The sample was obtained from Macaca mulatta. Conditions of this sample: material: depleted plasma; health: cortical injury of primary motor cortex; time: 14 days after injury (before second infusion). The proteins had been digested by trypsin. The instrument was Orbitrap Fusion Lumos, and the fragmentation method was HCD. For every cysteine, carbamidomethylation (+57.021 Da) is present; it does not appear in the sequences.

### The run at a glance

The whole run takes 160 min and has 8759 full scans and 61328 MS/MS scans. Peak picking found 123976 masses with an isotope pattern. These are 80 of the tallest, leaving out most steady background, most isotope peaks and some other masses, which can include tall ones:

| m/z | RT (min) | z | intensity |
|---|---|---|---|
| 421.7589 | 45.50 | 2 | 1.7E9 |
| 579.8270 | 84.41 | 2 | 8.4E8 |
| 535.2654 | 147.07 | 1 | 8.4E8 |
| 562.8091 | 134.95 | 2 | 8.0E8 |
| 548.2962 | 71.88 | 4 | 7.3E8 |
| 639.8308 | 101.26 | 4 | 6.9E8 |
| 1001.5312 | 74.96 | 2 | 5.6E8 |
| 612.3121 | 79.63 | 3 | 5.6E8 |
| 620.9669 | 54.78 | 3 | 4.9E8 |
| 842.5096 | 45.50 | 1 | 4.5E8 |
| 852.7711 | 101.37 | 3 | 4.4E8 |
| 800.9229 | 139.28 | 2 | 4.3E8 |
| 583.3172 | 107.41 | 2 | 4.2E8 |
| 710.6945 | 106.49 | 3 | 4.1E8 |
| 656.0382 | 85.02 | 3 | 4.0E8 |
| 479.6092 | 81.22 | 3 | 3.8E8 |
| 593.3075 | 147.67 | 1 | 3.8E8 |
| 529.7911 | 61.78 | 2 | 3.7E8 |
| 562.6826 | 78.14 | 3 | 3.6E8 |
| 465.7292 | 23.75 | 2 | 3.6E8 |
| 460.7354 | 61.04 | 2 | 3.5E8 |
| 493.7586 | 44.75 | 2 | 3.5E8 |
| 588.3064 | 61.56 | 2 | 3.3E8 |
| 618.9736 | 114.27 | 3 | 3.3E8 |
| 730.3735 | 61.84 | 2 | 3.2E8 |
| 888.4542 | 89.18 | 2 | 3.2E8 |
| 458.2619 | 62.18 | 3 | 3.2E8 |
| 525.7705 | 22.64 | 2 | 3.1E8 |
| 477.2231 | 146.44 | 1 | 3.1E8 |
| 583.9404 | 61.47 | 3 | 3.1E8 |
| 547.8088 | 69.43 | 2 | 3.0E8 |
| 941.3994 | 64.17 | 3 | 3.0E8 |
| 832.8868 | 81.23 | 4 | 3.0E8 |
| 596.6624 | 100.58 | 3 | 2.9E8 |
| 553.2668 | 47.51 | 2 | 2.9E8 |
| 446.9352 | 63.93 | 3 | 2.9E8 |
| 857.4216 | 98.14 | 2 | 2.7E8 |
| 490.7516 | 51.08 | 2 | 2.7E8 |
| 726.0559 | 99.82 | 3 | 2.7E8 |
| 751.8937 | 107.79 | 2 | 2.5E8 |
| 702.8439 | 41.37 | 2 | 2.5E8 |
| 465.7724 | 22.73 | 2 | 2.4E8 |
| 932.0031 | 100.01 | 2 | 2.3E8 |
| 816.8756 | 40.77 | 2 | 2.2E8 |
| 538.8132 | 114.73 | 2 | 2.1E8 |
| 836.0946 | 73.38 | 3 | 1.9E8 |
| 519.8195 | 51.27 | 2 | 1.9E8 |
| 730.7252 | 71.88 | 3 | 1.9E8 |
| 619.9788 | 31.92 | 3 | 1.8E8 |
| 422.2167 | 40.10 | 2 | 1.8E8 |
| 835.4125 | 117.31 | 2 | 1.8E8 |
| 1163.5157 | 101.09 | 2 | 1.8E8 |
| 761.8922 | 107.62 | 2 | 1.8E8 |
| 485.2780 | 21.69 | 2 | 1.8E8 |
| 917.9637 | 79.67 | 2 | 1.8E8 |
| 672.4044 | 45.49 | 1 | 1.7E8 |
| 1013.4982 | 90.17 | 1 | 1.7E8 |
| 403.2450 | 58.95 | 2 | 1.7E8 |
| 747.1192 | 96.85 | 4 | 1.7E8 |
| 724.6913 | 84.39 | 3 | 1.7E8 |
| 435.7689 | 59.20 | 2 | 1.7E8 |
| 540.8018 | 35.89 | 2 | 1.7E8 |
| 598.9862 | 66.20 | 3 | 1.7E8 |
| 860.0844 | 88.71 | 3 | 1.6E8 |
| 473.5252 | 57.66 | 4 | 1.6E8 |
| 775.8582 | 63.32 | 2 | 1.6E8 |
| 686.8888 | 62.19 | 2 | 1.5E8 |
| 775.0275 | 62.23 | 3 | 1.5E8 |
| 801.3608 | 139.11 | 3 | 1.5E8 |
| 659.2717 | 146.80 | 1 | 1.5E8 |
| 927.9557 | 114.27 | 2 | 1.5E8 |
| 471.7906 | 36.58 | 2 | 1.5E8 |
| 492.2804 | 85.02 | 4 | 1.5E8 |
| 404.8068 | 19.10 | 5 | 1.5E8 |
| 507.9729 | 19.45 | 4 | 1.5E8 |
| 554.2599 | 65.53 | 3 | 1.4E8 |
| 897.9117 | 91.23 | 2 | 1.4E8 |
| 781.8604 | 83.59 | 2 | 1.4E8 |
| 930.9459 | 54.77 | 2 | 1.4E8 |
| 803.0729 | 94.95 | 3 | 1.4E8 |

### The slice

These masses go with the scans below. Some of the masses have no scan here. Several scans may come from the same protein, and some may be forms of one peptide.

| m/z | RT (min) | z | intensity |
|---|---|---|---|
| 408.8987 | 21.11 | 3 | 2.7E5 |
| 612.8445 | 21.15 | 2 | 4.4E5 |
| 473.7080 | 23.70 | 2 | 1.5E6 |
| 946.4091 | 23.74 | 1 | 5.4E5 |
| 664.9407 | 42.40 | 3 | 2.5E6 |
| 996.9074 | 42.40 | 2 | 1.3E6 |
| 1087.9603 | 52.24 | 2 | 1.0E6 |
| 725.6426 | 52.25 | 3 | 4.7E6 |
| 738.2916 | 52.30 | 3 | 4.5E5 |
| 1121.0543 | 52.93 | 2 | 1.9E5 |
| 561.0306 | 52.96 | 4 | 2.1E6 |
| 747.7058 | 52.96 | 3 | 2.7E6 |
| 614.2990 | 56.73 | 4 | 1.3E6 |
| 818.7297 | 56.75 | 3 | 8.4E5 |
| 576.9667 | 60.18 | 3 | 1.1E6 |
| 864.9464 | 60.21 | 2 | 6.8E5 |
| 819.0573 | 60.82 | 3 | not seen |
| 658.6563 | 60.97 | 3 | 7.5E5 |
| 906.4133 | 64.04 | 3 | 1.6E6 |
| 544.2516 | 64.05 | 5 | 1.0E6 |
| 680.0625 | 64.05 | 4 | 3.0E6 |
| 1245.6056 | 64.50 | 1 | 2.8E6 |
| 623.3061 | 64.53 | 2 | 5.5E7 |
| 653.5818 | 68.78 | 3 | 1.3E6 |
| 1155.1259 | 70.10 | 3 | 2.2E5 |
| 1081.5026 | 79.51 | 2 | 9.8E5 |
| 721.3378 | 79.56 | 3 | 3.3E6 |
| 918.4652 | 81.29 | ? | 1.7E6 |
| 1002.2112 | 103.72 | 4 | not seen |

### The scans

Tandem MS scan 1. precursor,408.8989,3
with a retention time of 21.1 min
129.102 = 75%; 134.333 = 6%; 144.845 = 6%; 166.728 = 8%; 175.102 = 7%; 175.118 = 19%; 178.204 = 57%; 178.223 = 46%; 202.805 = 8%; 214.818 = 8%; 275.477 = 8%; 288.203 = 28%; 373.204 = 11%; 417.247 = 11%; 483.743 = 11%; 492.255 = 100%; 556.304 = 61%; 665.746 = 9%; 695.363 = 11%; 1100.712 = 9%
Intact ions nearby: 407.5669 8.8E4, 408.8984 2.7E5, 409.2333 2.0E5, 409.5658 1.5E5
Proposed sequence: IKHRTGDEIR
Match confidence: 99%
Fragment ions: 492.255 y8^2+ | 556.304 y9^2+ | 288.203 y2 | 175.118 y1 | 483.743 y8-17^2+ | 417.247 y3

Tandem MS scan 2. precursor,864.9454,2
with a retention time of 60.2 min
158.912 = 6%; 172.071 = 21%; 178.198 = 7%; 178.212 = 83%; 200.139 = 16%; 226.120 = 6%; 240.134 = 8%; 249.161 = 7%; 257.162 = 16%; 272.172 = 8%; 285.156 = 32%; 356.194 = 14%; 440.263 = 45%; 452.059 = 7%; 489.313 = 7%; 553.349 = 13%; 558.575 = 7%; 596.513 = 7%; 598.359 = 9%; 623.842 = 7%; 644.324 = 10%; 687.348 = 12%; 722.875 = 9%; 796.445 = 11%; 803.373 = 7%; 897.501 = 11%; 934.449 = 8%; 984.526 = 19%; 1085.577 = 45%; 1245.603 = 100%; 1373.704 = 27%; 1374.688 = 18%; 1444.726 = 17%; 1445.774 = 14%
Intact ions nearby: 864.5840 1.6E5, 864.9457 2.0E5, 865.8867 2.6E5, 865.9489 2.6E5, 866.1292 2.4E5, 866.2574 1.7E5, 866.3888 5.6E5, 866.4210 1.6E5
Proposed sequence: GNIAKCTSTGWIPAPR
Match confidence: 99%
Fragment ions: 1245.603 y11 | 1085.577 y10 | 440.263 y4 | 285.156 b3 | 1373.704 y12 | 172.071 b2 | 984.526 y9 | 1444.726 y13 | 200.139 int(AK) | 257.162 a3 | 356.194 b4 | 553.349 y5 | 687.348 y12^2+ | 796.445 y7 | 897.501 y8 | 644.324 b6 | 722.875 y13^2+ | 272.172 y2

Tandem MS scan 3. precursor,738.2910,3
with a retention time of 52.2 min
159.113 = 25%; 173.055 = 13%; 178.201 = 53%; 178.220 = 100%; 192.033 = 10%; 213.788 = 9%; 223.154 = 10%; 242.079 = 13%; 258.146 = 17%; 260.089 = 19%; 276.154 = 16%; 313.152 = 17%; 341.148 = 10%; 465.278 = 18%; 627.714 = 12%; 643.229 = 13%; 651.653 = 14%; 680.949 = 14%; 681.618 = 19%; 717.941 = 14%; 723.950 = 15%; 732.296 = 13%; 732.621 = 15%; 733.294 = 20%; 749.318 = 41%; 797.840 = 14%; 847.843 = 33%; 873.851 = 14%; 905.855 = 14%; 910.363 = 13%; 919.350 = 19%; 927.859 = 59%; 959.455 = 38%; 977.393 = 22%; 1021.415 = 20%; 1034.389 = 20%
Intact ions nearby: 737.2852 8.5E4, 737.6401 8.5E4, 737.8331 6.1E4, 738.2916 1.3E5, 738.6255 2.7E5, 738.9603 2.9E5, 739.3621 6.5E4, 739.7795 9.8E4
Proposed sequence: GDSVCTESGWHPLPSCEEK with a calcium ion in place of two protons (+37.947 Da) (unlocalised)
Match confidence: 40%
Fragment ions: 927.859 y15^2+ | 749.318 y6 | 959.455 y8 | 847.843 y14^2+ | 977.393 y16^2+ | 260.089 b3 | 919.350 y15-17^2+ | 258.146 y2-18 | 276.154 y2 | 732.621 prec-17^3+ | 732.296 prec-18^3+ | 242.079 b3-18 | 173.055 b2 | 627.714 b11^2+ | 341.148 b4-18

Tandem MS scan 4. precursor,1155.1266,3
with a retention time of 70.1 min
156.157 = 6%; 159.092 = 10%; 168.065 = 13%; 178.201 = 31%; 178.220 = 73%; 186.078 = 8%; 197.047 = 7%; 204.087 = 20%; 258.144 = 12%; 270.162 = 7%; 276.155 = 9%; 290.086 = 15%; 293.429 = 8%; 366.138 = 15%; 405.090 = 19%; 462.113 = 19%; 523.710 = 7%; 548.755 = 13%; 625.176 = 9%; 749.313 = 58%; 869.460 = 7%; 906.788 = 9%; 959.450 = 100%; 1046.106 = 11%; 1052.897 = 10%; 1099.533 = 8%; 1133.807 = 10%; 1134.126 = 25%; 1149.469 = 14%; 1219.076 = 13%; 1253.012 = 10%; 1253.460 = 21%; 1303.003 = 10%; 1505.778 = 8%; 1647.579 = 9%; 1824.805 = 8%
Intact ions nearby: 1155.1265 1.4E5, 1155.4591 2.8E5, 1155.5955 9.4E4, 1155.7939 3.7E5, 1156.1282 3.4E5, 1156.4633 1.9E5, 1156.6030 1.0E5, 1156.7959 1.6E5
Proposed sequence: CN[-17.0265]M[+15.9949]GYEYSERGDSVCTESGWHPLPSCEEK
Match confidence: 40%
Fragment ions: 959.450 y8 | 749.313 y6 | 462.113 b4 | 405.090 b3 | 548.755 y9^2+ | 258.144 y2-18 | 159.092 W immonium | 276.155 y2 | 625.176 b5

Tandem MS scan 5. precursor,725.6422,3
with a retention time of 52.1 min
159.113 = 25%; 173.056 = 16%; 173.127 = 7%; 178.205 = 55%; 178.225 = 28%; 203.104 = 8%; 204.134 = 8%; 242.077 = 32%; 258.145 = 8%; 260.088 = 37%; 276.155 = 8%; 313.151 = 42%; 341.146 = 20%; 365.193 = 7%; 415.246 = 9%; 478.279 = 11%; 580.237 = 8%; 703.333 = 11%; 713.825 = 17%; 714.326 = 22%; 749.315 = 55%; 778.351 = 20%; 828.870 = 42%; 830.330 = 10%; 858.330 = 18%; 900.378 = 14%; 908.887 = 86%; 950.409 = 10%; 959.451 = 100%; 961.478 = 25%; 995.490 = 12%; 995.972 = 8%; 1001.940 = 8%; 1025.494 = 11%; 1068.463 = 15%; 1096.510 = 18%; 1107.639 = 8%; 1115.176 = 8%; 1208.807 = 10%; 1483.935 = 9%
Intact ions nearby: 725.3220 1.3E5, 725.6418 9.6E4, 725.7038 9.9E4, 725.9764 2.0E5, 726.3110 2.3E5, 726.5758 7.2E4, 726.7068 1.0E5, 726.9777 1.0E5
Proposed sequence: GDSVCTESGWHPLPSCEEK
Match confidence: 99%
Fragment ions: 959.451 y8 | 908.887 y15^2+ | 749.315 y6 | 828.870 y14^2+ | 260.088 b3 | 242.077 b3-18 | 714.326 y12^2+ M+1 | 341.146 b4-18 | 778.351 y13^2+ | 1096.510 y9 | 713.825 y12^2+ | 173.056 b2 | 900.378 y15-17^2+ | 276.155 y2 | 203.104 y3^2+ | 1001.940 y17^2+ | 258.145 y2-18

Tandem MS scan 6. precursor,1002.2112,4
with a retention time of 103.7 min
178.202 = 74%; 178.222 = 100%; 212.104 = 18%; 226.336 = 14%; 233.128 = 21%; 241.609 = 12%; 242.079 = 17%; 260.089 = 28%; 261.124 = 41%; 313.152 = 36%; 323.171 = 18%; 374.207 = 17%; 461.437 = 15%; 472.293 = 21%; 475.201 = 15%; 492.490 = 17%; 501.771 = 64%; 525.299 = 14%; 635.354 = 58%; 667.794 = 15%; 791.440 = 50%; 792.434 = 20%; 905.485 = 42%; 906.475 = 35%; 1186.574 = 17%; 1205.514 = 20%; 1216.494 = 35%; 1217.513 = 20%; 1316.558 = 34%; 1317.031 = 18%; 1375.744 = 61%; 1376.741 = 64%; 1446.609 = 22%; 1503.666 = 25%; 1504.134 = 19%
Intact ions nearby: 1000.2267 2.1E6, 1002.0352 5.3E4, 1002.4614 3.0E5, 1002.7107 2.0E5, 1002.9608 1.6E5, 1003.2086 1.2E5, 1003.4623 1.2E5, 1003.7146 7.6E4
Proposed sequence: GDSVCTESGWHPLPSCEEKTCNVPYIPNGVYSPLR
Match confidence: 60%
Fragment ions: 1376.741 y12 M+1 | 501.771 y9^2+ | 1375.744 y12 | 635.354 y5 | 791.440 y7 | 905.485 y8 | 260.089 b3 | 472.293 y4 | 374.207 int(PYI) | 242.079 b3-18 | 475.201 int(TCNV)

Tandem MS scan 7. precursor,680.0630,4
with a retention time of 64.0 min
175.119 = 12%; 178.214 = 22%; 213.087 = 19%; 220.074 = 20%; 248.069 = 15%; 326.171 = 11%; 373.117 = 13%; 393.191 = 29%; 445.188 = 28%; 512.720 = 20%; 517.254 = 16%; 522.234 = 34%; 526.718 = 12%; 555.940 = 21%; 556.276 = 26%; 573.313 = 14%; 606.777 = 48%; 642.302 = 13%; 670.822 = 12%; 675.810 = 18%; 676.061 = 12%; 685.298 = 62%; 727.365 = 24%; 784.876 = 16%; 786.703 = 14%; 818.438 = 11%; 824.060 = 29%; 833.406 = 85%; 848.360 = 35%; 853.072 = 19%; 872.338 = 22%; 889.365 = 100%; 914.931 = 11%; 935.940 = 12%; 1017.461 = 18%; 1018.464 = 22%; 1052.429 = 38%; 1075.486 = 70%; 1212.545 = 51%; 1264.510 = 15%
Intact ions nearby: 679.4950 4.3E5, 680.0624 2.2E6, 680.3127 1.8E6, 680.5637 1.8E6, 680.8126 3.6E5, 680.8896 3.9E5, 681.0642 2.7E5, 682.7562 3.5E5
Proposed sequence: CSLRPCDYPDIKHGGLYYESMR
Match confidence: 99%
Fragment ions: 889.365 b7 | 833.406 y14^2+ | 1075.486 y9 | 685.298 y5 | 1212.545 y10 | 606.777 y10^2+ | 1052.429 b8 | 848.360 y6 | 522.234 y4 | 393.191 y3 | 824.060 y20^3+ | 445.188 b7^2+ | 556.276 y14^3+ M+1 | 727.365 y12^2+ | 872.338 b7-17 | 1018.464 y8 | 555.940 y14^3+ | 220.074 a2 | 853.072 y21^3+ | 213.087 int(PD) | 675.810 prec-17^4+ | 784.876 y13^2+ | 517.254 b4 | 248.069 b2 | 1264.510 b10 | 373.117 int(PCD) | 670.822 y11^2+ | 676.061 prec-17^4+ M+1 | 175.119 y1 | 526.718 b8^2+ | 914.931 y15^2+ | 326.171 int(PDI)

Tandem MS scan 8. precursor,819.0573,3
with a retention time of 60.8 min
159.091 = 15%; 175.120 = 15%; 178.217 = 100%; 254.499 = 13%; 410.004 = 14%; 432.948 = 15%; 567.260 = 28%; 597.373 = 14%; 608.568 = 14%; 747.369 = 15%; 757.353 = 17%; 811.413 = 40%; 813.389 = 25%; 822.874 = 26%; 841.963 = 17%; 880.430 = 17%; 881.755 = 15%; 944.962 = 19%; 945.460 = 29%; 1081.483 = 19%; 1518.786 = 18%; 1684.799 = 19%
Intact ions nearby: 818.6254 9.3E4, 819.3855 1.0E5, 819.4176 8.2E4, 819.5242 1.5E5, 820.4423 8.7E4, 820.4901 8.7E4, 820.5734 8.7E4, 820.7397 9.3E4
Proposed sequence: HRTGDEIRYQCIN[+0.9840]GFYPATR
Match confidence: 90%
Fragment ions: 811.413 y7 | 945.460 y15^2+ M+1 | 567.260 b5 | 822.874 b13^2+ | 813.389 prec-17^3+ | 1081.483 y18^2+ | 944.962 y15^2+ | 880.430 y14^2+ | 175.120 y1

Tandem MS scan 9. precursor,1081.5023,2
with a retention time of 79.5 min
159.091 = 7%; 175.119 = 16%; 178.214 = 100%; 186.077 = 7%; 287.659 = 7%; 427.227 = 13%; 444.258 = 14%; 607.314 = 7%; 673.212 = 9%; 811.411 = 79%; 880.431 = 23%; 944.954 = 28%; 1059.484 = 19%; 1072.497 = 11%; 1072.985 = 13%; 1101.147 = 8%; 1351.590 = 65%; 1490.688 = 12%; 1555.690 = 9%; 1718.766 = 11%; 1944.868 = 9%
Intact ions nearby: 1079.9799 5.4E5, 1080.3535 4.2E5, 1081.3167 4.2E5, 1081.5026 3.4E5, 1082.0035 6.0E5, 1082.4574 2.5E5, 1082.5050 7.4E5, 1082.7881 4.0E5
Compared with scan 8, the neutral mass is about 293.16 Da lighter. Recurring here: scan 8's y1, y7, y14^2+ and y15^2+.
Proposed sequence: TGDEIRYQCIN[+0.9840]GFYPATR
Match confidence: 90%
Fragment ions: 811.411 y7 | 1351.590 b11 | 944.954 y15^2+ | 880.431 y14^2+ | 175.119 y1 | 444.258 y4 | 427.227 y4-17 | 1072.985 prec-17^2+ | 1490.688 y12 | 1072.497 prec-18^2+ | 1718.766 b14 | 1555.690 b13 | 607.314 y5

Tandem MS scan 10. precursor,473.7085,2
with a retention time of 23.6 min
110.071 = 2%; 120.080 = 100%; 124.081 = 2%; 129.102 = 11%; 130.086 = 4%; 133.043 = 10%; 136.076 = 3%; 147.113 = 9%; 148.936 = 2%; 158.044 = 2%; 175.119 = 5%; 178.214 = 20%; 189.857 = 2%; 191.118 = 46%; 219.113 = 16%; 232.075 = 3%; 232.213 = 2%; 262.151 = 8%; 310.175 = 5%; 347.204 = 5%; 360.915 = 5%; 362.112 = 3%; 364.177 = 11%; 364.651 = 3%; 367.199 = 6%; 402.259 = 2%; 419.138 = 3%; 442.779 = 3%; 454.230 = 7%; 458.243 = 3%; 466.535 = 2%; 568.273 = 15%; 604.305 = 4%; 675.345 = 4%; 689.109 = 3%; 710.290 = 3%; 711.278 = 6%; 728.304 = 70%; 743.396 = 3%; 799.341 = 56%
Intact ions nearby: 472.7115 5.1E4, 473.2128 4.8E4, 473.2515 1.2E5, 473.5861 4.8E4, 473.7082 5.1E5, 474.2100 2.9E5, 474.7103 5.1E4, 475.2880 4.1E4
Proposed sequence: FACNSGYK
Match confidence: 99%
Fragment ions: 120.080 F immonium | 728.304 y6 | 799.341 y7 | 191.118 a2 | 219.113 b2 | 568.273 y5 | 129.102 y1-18 | 133.043 C(cam) immonium | 147.113 y1 | 454.230 y4 | 711.278 y6-17 | 367.199 y3 | 310.175 y2 | 130.086 y1-17 | 362.112 int(CNS) | 232.075 int(AC) | 710.290 y6-18 | 136.076 Y immonium | 364.651 y6^2+

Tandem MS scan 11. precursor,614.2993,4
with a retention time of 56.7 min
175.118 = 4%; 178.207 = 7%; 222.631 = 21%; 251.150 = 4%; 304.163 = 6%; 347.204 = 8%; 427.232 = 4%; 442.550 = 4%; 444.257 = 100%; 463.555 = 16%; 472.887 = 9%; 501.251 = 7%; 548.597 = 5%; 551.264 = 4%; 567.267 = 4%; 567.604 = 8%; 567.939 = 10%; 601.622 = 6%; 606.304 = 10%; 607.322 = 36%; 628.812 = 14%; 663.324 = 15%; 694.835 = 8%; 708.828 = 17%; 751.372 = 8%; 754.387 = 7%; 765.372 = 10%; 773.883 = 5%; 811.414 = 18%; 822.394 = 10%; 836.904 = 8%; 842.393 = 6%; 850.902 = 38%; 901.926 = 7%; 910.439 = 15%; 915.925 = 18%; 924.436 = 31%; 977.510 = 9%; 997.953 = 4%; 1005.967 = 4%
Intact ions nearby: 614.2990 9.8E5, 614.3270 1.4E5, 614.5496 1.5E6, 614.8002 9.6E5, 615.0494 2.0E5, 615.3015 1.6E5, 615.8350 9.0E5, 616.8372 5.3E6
Against scan 8, this peptide measures about 0.98 Da lighter. The peaks in common include scan 8's b5, y1 and y7. Moved by the same mass, divided by the ion's charge: scan 8's b13^2+ to 822.394.
Proposed sequence: HRTGDEIRYQCINGFYPATR
Match confidence: 99%
Fragment ions: 444.257 y4 | 850.902 b14^2+ | 607.322 y5 | 924.436 b15^2+ | 222.631 y4^2+ | 811.414 y7 | 915.925 b15-17^2+ | 708.828 b11^2+ | 628.812 b10^2+ | 822.394 b13^2+ | 567.939 b14^3+ M+1 | 765.372 b12^2+ | 472.887 b11^3+ | 347.204 y3 | 567.604 b14^3+ | 754.387 y6 | 304.163 y5^2+ | 842.393 b14-17^2+ | 548.597 b13^3+ | 1005.967 b16^2+ | 427.232 y4-17 | 175.118 y1 | 567.267 b5

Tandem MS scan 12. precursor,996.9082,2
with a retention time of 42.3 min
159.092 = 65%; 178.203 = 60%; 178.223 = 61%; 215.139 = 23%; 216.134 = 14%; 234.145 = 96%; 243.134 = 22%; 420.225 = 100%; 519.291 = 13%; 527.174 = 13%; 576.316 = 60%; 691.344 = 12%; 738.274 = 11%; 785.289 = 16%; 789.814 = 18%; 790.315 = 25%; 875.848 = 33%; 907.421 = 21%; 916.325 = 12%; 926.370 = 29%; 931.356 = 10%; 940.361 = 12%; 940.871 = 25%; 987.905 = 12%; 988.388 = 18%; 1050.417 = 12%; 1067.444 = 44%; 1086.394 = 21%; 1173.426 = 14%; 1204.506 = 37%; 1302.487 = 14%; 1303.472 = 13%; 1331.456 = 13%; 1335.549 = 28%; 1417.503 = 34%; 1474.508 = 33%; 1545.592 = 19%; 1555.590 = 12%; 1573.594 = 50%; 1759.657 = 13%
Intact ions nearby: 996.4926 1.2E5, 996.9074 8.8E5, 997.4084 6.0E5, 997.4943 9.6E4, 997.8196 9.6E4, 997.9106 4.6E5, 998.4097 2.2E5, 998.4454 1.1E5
Proposed sequence: IEGDNEMHCSEDGVWSK
Match confidence: 99%
Fragment ions: 420.225 y3 | 234.145 y2 | 159.092 W immonium | 576.316 y5 | 1573.594 b14 | 1067.444 y9 | 1204.506 y10 | 1417.503 b12 | 875.848 y15^2+ | 1474.508 b13 | 926.370 b8 | 1335.549 y11 | 940.871 y16^2+ M+1 | 790.315 y13^2+ M+1 | 215.139 a2 | 243.134 b2 | 907.421 y8 | 1086.394 b9 | 1545.592 a14 | 789.814 y13^2+ | 988.388 prec-17^2+ | 1302.487 b11 | 216.134 y2-18 | 1173.426 b10 | 1759.657 b15 | 519.291 y4 | 691.344 y6 | 987.905 prec-18^2+ | 1050.417 y9-17 | 940.361 y16^2+ | 1555.590 b14-18 | 931.356 y16-18^2+

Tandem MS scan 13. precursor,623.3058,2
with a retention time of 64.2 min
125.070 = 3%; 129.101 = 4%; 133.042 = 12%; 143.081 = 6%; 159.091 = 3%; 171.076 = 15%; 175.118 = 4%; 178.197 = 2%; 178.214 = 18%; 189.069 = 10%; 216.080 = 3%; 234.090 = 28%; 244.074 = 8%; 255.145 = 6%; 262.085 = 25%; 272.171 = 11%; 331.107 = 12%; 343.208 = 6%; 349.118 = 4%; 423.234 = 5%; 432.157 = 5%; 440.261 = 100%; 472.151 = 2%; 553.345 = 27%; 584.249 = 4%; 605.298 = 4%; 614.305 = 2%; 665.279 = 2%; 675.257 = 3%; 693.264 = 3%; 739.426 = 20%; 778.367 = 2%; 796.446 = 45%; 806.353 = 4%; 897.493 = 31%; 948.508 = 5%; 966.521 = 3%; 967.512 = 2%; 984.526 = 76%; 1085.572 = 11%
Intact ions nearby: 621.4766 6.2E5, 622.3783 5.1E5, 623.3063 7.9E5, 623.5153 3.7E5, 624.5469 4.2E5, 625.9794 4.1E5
Against scan 2, this peptide measures about 483.28 Da lighter. The peaks in common include scan 2's y2, y4, y5, y7, y8, y9 and y10.
Proposed sequence: CTSTGWIPAPR
Match confidence: 99%
Fragment ions: 440.261 y4 | 984.526 y9 | 796.446 y7 | 897.493 y8 | 234.090 a2 | 553.345 y5 | 262.085 b2 | 739.426 y6 | 133.042 a1 | 331.107 b3-18 | 272.171 y2 | 1085.572 y10 | 244.074 b2-18 | 255.145 y2-17 | 343.208 y3 | 432.157 b4-18 | 423.234 y4-17 | 349.118 b3 | 806.353 b7 | 175.118 y1 | 693.264 b6 | 675.257 b6-18 | 159.091 W immonium | 966.521 y9-18 | 614.305 prec-18^2+

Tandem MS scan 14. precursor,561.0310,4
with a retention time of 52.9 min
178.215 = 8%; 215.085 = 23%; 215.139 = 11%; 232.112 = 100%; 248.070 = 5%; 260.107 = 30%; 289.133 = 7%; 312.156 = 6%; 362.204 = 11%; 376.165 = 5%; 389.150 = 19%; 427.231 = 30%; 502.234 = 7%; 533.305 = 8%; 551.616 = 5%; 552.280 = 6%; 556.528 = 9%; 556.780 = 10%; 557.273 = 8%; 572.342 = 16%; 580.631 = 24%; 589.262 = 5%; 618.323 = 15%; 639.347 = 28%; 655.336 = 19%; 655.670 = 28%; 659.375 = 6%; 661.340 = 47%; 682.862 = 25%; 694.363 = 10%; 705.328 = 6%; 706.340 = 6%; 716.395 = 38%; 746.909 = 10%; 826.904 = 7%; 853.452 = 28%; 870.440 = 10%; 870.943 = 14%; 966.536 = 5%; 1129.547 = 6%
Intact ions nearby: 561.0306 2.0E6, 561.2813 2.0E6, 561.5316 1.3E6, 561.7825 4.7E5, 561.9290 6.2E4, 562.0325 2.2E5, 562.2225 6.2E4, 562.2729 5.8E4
Proposed sequence: CVEISCKSPDVIHGSPISQK
Match confidence: 99%
Fragment ions: 232.112 a2 | 661.340 y18^3+ | 716.395 y7 | 260.107 b2 | 427.231 y8^2+ | 639.347 y12^2+ | 853.452 y8 | 682.862 y13^2+ | 580.631 y16^3+ | 389.150 b3 | 572.342 y5 | 618.323 y17^3+ | 870.943 y16^2+ M+1 | 362.204 y3 | 556.780 prec-17^4+ | 746.909 y14^2+ | 870.440 y16^2+ | 694.363 y19^3+ | 556.528 prec-18^4+ | 533.305 y10^2+ | 502.234 b4 | 289.133 int(CK) | 312.156 int(PDV) | 659.375 y6 | 551.616 y15^3+ | 376.165 int(SCK) | 248.070 int(SC) | 966.536 y9 | 589.262 b5

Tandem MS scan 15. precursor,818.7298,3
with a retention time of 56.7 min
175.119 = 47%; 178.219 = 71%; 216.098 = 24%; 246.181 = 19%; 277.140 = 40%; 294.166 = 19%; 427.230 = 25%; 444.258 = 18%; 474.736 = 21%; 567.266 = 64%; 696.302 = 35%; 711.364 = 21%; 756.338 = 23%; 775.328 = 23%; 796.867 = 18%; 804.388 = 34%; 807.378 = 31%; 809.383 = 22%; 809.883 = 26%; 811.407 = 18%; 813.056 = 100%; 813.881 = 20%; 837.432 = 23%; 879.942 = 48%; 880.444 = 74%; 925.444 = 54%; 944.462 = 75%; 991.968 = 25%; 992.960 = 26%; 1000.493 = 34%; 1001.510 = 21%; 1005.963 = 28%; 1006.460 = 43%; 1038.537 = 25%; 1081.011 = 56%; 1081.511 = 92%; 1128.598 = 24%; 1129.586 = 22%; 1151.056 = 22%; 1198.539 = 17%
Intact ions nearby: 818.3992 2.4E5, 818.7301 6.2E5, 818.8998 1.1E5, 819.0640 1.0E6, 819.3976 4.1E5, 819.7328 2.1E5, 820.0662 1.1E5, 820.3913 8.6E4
Same neutral mass as scan 11, at another charge and at about the same time. The peaks in common include that scan's b5, b16^2+, y1, y4 and y7.
Proposed sequence: HRTGDEIRYQCINGFYPATR
Match confidence: 90%
Fragment ions: 813.056 prec-17^3+ | 1081.511 b18-17^2+ | 944.462 y15^2+ | 880.444 y14^2+ M+1 | 567.266 b5 | 1081.011 y18^2+ | 925.444 y8 | 879.942 y14^2+ | 175.119 y1 | 1006.460 b16^2+ M+1 | 277.140 b2-17 | 696.302 b6 | 1005.963 b16^2+ | 992.960 y16-18^2+ | 427.230 y4-17 | 1038.537 y9 | 809.383 b7 | 474.736 b8-17^2+ | 813.881 b13-17^2+ | 294.166 b2 | 811.407 y7 | 444.258 y4

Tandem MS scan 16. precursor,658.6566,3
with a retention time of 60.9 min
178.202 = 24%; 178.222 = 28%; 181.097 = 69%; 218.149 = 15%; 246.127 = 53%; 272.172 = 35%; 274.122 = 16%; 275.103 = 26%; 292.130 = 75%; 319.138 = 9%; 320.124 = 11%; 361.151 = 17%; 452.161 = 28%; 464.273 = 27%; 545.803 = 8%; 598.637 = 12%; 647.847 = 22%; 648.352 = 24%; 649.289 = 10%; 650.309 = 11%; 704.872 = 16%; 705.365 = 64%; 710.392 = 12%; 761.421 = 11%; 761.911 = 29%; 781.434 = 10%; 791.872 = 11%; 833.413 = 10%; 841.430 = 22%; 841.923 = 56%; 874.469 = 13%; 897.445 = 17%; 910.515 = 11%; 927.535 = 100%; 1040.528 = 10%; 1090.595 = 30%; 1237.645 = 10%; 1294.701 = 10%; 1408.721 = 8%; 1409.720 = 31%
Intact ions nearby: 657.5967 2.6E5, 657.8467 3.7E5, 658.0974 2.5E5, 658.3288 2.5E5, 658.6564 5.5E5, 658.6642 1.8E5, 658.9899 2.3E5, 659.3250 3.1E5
Proposed sequence: YQCIN[+0.9840]GFYPATRGNIAK
Match confidence: 98%
Fragment ions: 927.535 y9 | 292.130 b2 | 705.365 y13^2+ | 841.923 y15^2+ | 1409.720 y13 | 1090.595 y10 | 761.911 y14^2+ | 452.161 b3 | 464.273 y9^2+ | 275.103 b2-17 | 648.352 y12^2+ M+1 | 647.847 y12^2+ | 897.445 y16-17^2+ | 274.122 b2-18 | 218.149 y2 | 320.124 int(N[+0.9840]GF) | 910.515 y9-17 | 1237.645 y11 | 1294.701 y12 | 833.413 y15-17^2+ | 545.803 y10^2+

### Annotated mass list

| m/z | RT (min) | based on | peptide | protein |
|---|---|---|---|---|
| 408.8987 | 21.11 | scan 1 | IKHRTGDEIR | CFH |
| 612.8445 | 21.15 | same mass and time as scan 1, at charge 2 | IKHRTGDEIR | CFH |
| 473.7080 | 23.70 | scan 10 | FACNSGYK | CFH |
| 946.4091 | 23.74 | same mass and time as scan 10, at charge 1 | FACNSGYK | CFH |
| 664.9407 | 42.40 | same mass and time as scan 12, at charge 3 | IEGDNEMHCSEDGVWSK | CFH |
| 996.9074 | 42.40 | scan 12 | IEGDNEMHCSEDGVWSK | CFH |
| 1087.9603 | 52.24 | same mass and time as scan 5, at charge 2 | GDSVCTESGWHPLPSCEEK | CFH |
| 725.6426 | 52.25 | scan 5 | GDSVCTESGWHPLPSCEEK | CFH |
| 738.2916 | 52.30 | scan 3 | GDSVCTESGWHPLPSCEEK with a calcium ion in place of two protons (+37.947 Da); the site is not settled (only a guess) | CFH, if the peptide is right |
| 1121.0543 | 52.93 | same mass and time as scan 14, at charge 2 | CVEISCKSPDVIHGSPISQK | CFH |
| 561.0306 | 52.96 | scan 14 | CVEISCKSPDVIHGSPISQK | CFH |
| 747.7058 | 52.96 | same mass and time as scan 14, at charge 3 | CVEISCKSPDVIHGSPISQK | CFH |
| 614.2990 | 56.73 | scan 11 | HRTGDEIRYQCINGFYPATR | CFH |
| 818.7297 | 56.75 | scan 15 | HRTGDEIRYQCINGFYPATR | CFH |
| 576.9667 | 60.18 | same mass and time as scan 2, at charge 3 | GNIAKCTSTGWIPAPR | CFH |
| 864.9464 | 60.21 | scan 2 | GNIAKCTSTGWIPAPR | CFH |
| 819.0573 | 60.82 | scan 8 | HRTGDEIRYQCIN[+0.9840]GFYPATR | CFH |
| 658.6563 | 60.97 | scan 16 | YQCIN[+0.9840]GFYPATRGNIAK | CFH |
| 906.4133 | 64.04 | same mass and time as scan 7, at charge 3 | CSLRPCDYPDIKHGGLYYESMR | CFH |
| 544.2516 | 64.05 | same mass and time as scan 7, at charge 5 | CSLRPCDYPDIKHGGLYYESMR | CFH |
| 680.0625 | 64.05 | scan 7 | CSLRPCDYPDIKHGGLYYESMR | CFH |
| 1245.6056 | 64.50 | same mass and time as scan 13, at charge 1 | CTSTGWIPAPR | CFH |
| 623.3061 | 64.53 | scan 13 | CTSTGWIPAPR | CFH |
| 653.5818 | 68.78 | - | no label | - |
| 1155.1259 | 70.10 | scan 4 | CN[-17.0265]M[+15.9949]GYEYSERGDSVCTESGWHPLPSCEEK (only a guess) | CFH, if the peptide is right |
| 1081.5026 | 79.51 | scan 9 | TGDEIRYQCIN[+0.9840]GFYPATR | CFH |
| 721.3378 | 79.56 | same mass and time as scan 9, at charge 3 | TGDEIRYQCIN[+0.9840]GFYPATR | CFH |
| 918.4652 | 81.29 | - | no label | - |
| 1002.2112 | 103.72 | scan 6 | GDSVCTESGWHPLPSCEEKTCNVPYIPNGVYSPLR (uncertain) | CFH, if the peptide is right |

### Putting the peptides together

- Scans 1, 2, 5, 7, 8, 9, 10, 11, 12, 13, 14, 15 and 16: 11 peptides of Complement factor H (CFH, H9H3P6). These scans cover residues 176-200, 205-224, 247-265 and 282-341 of its 1235 residues. Scans 3, 4 and 6 may belong here too.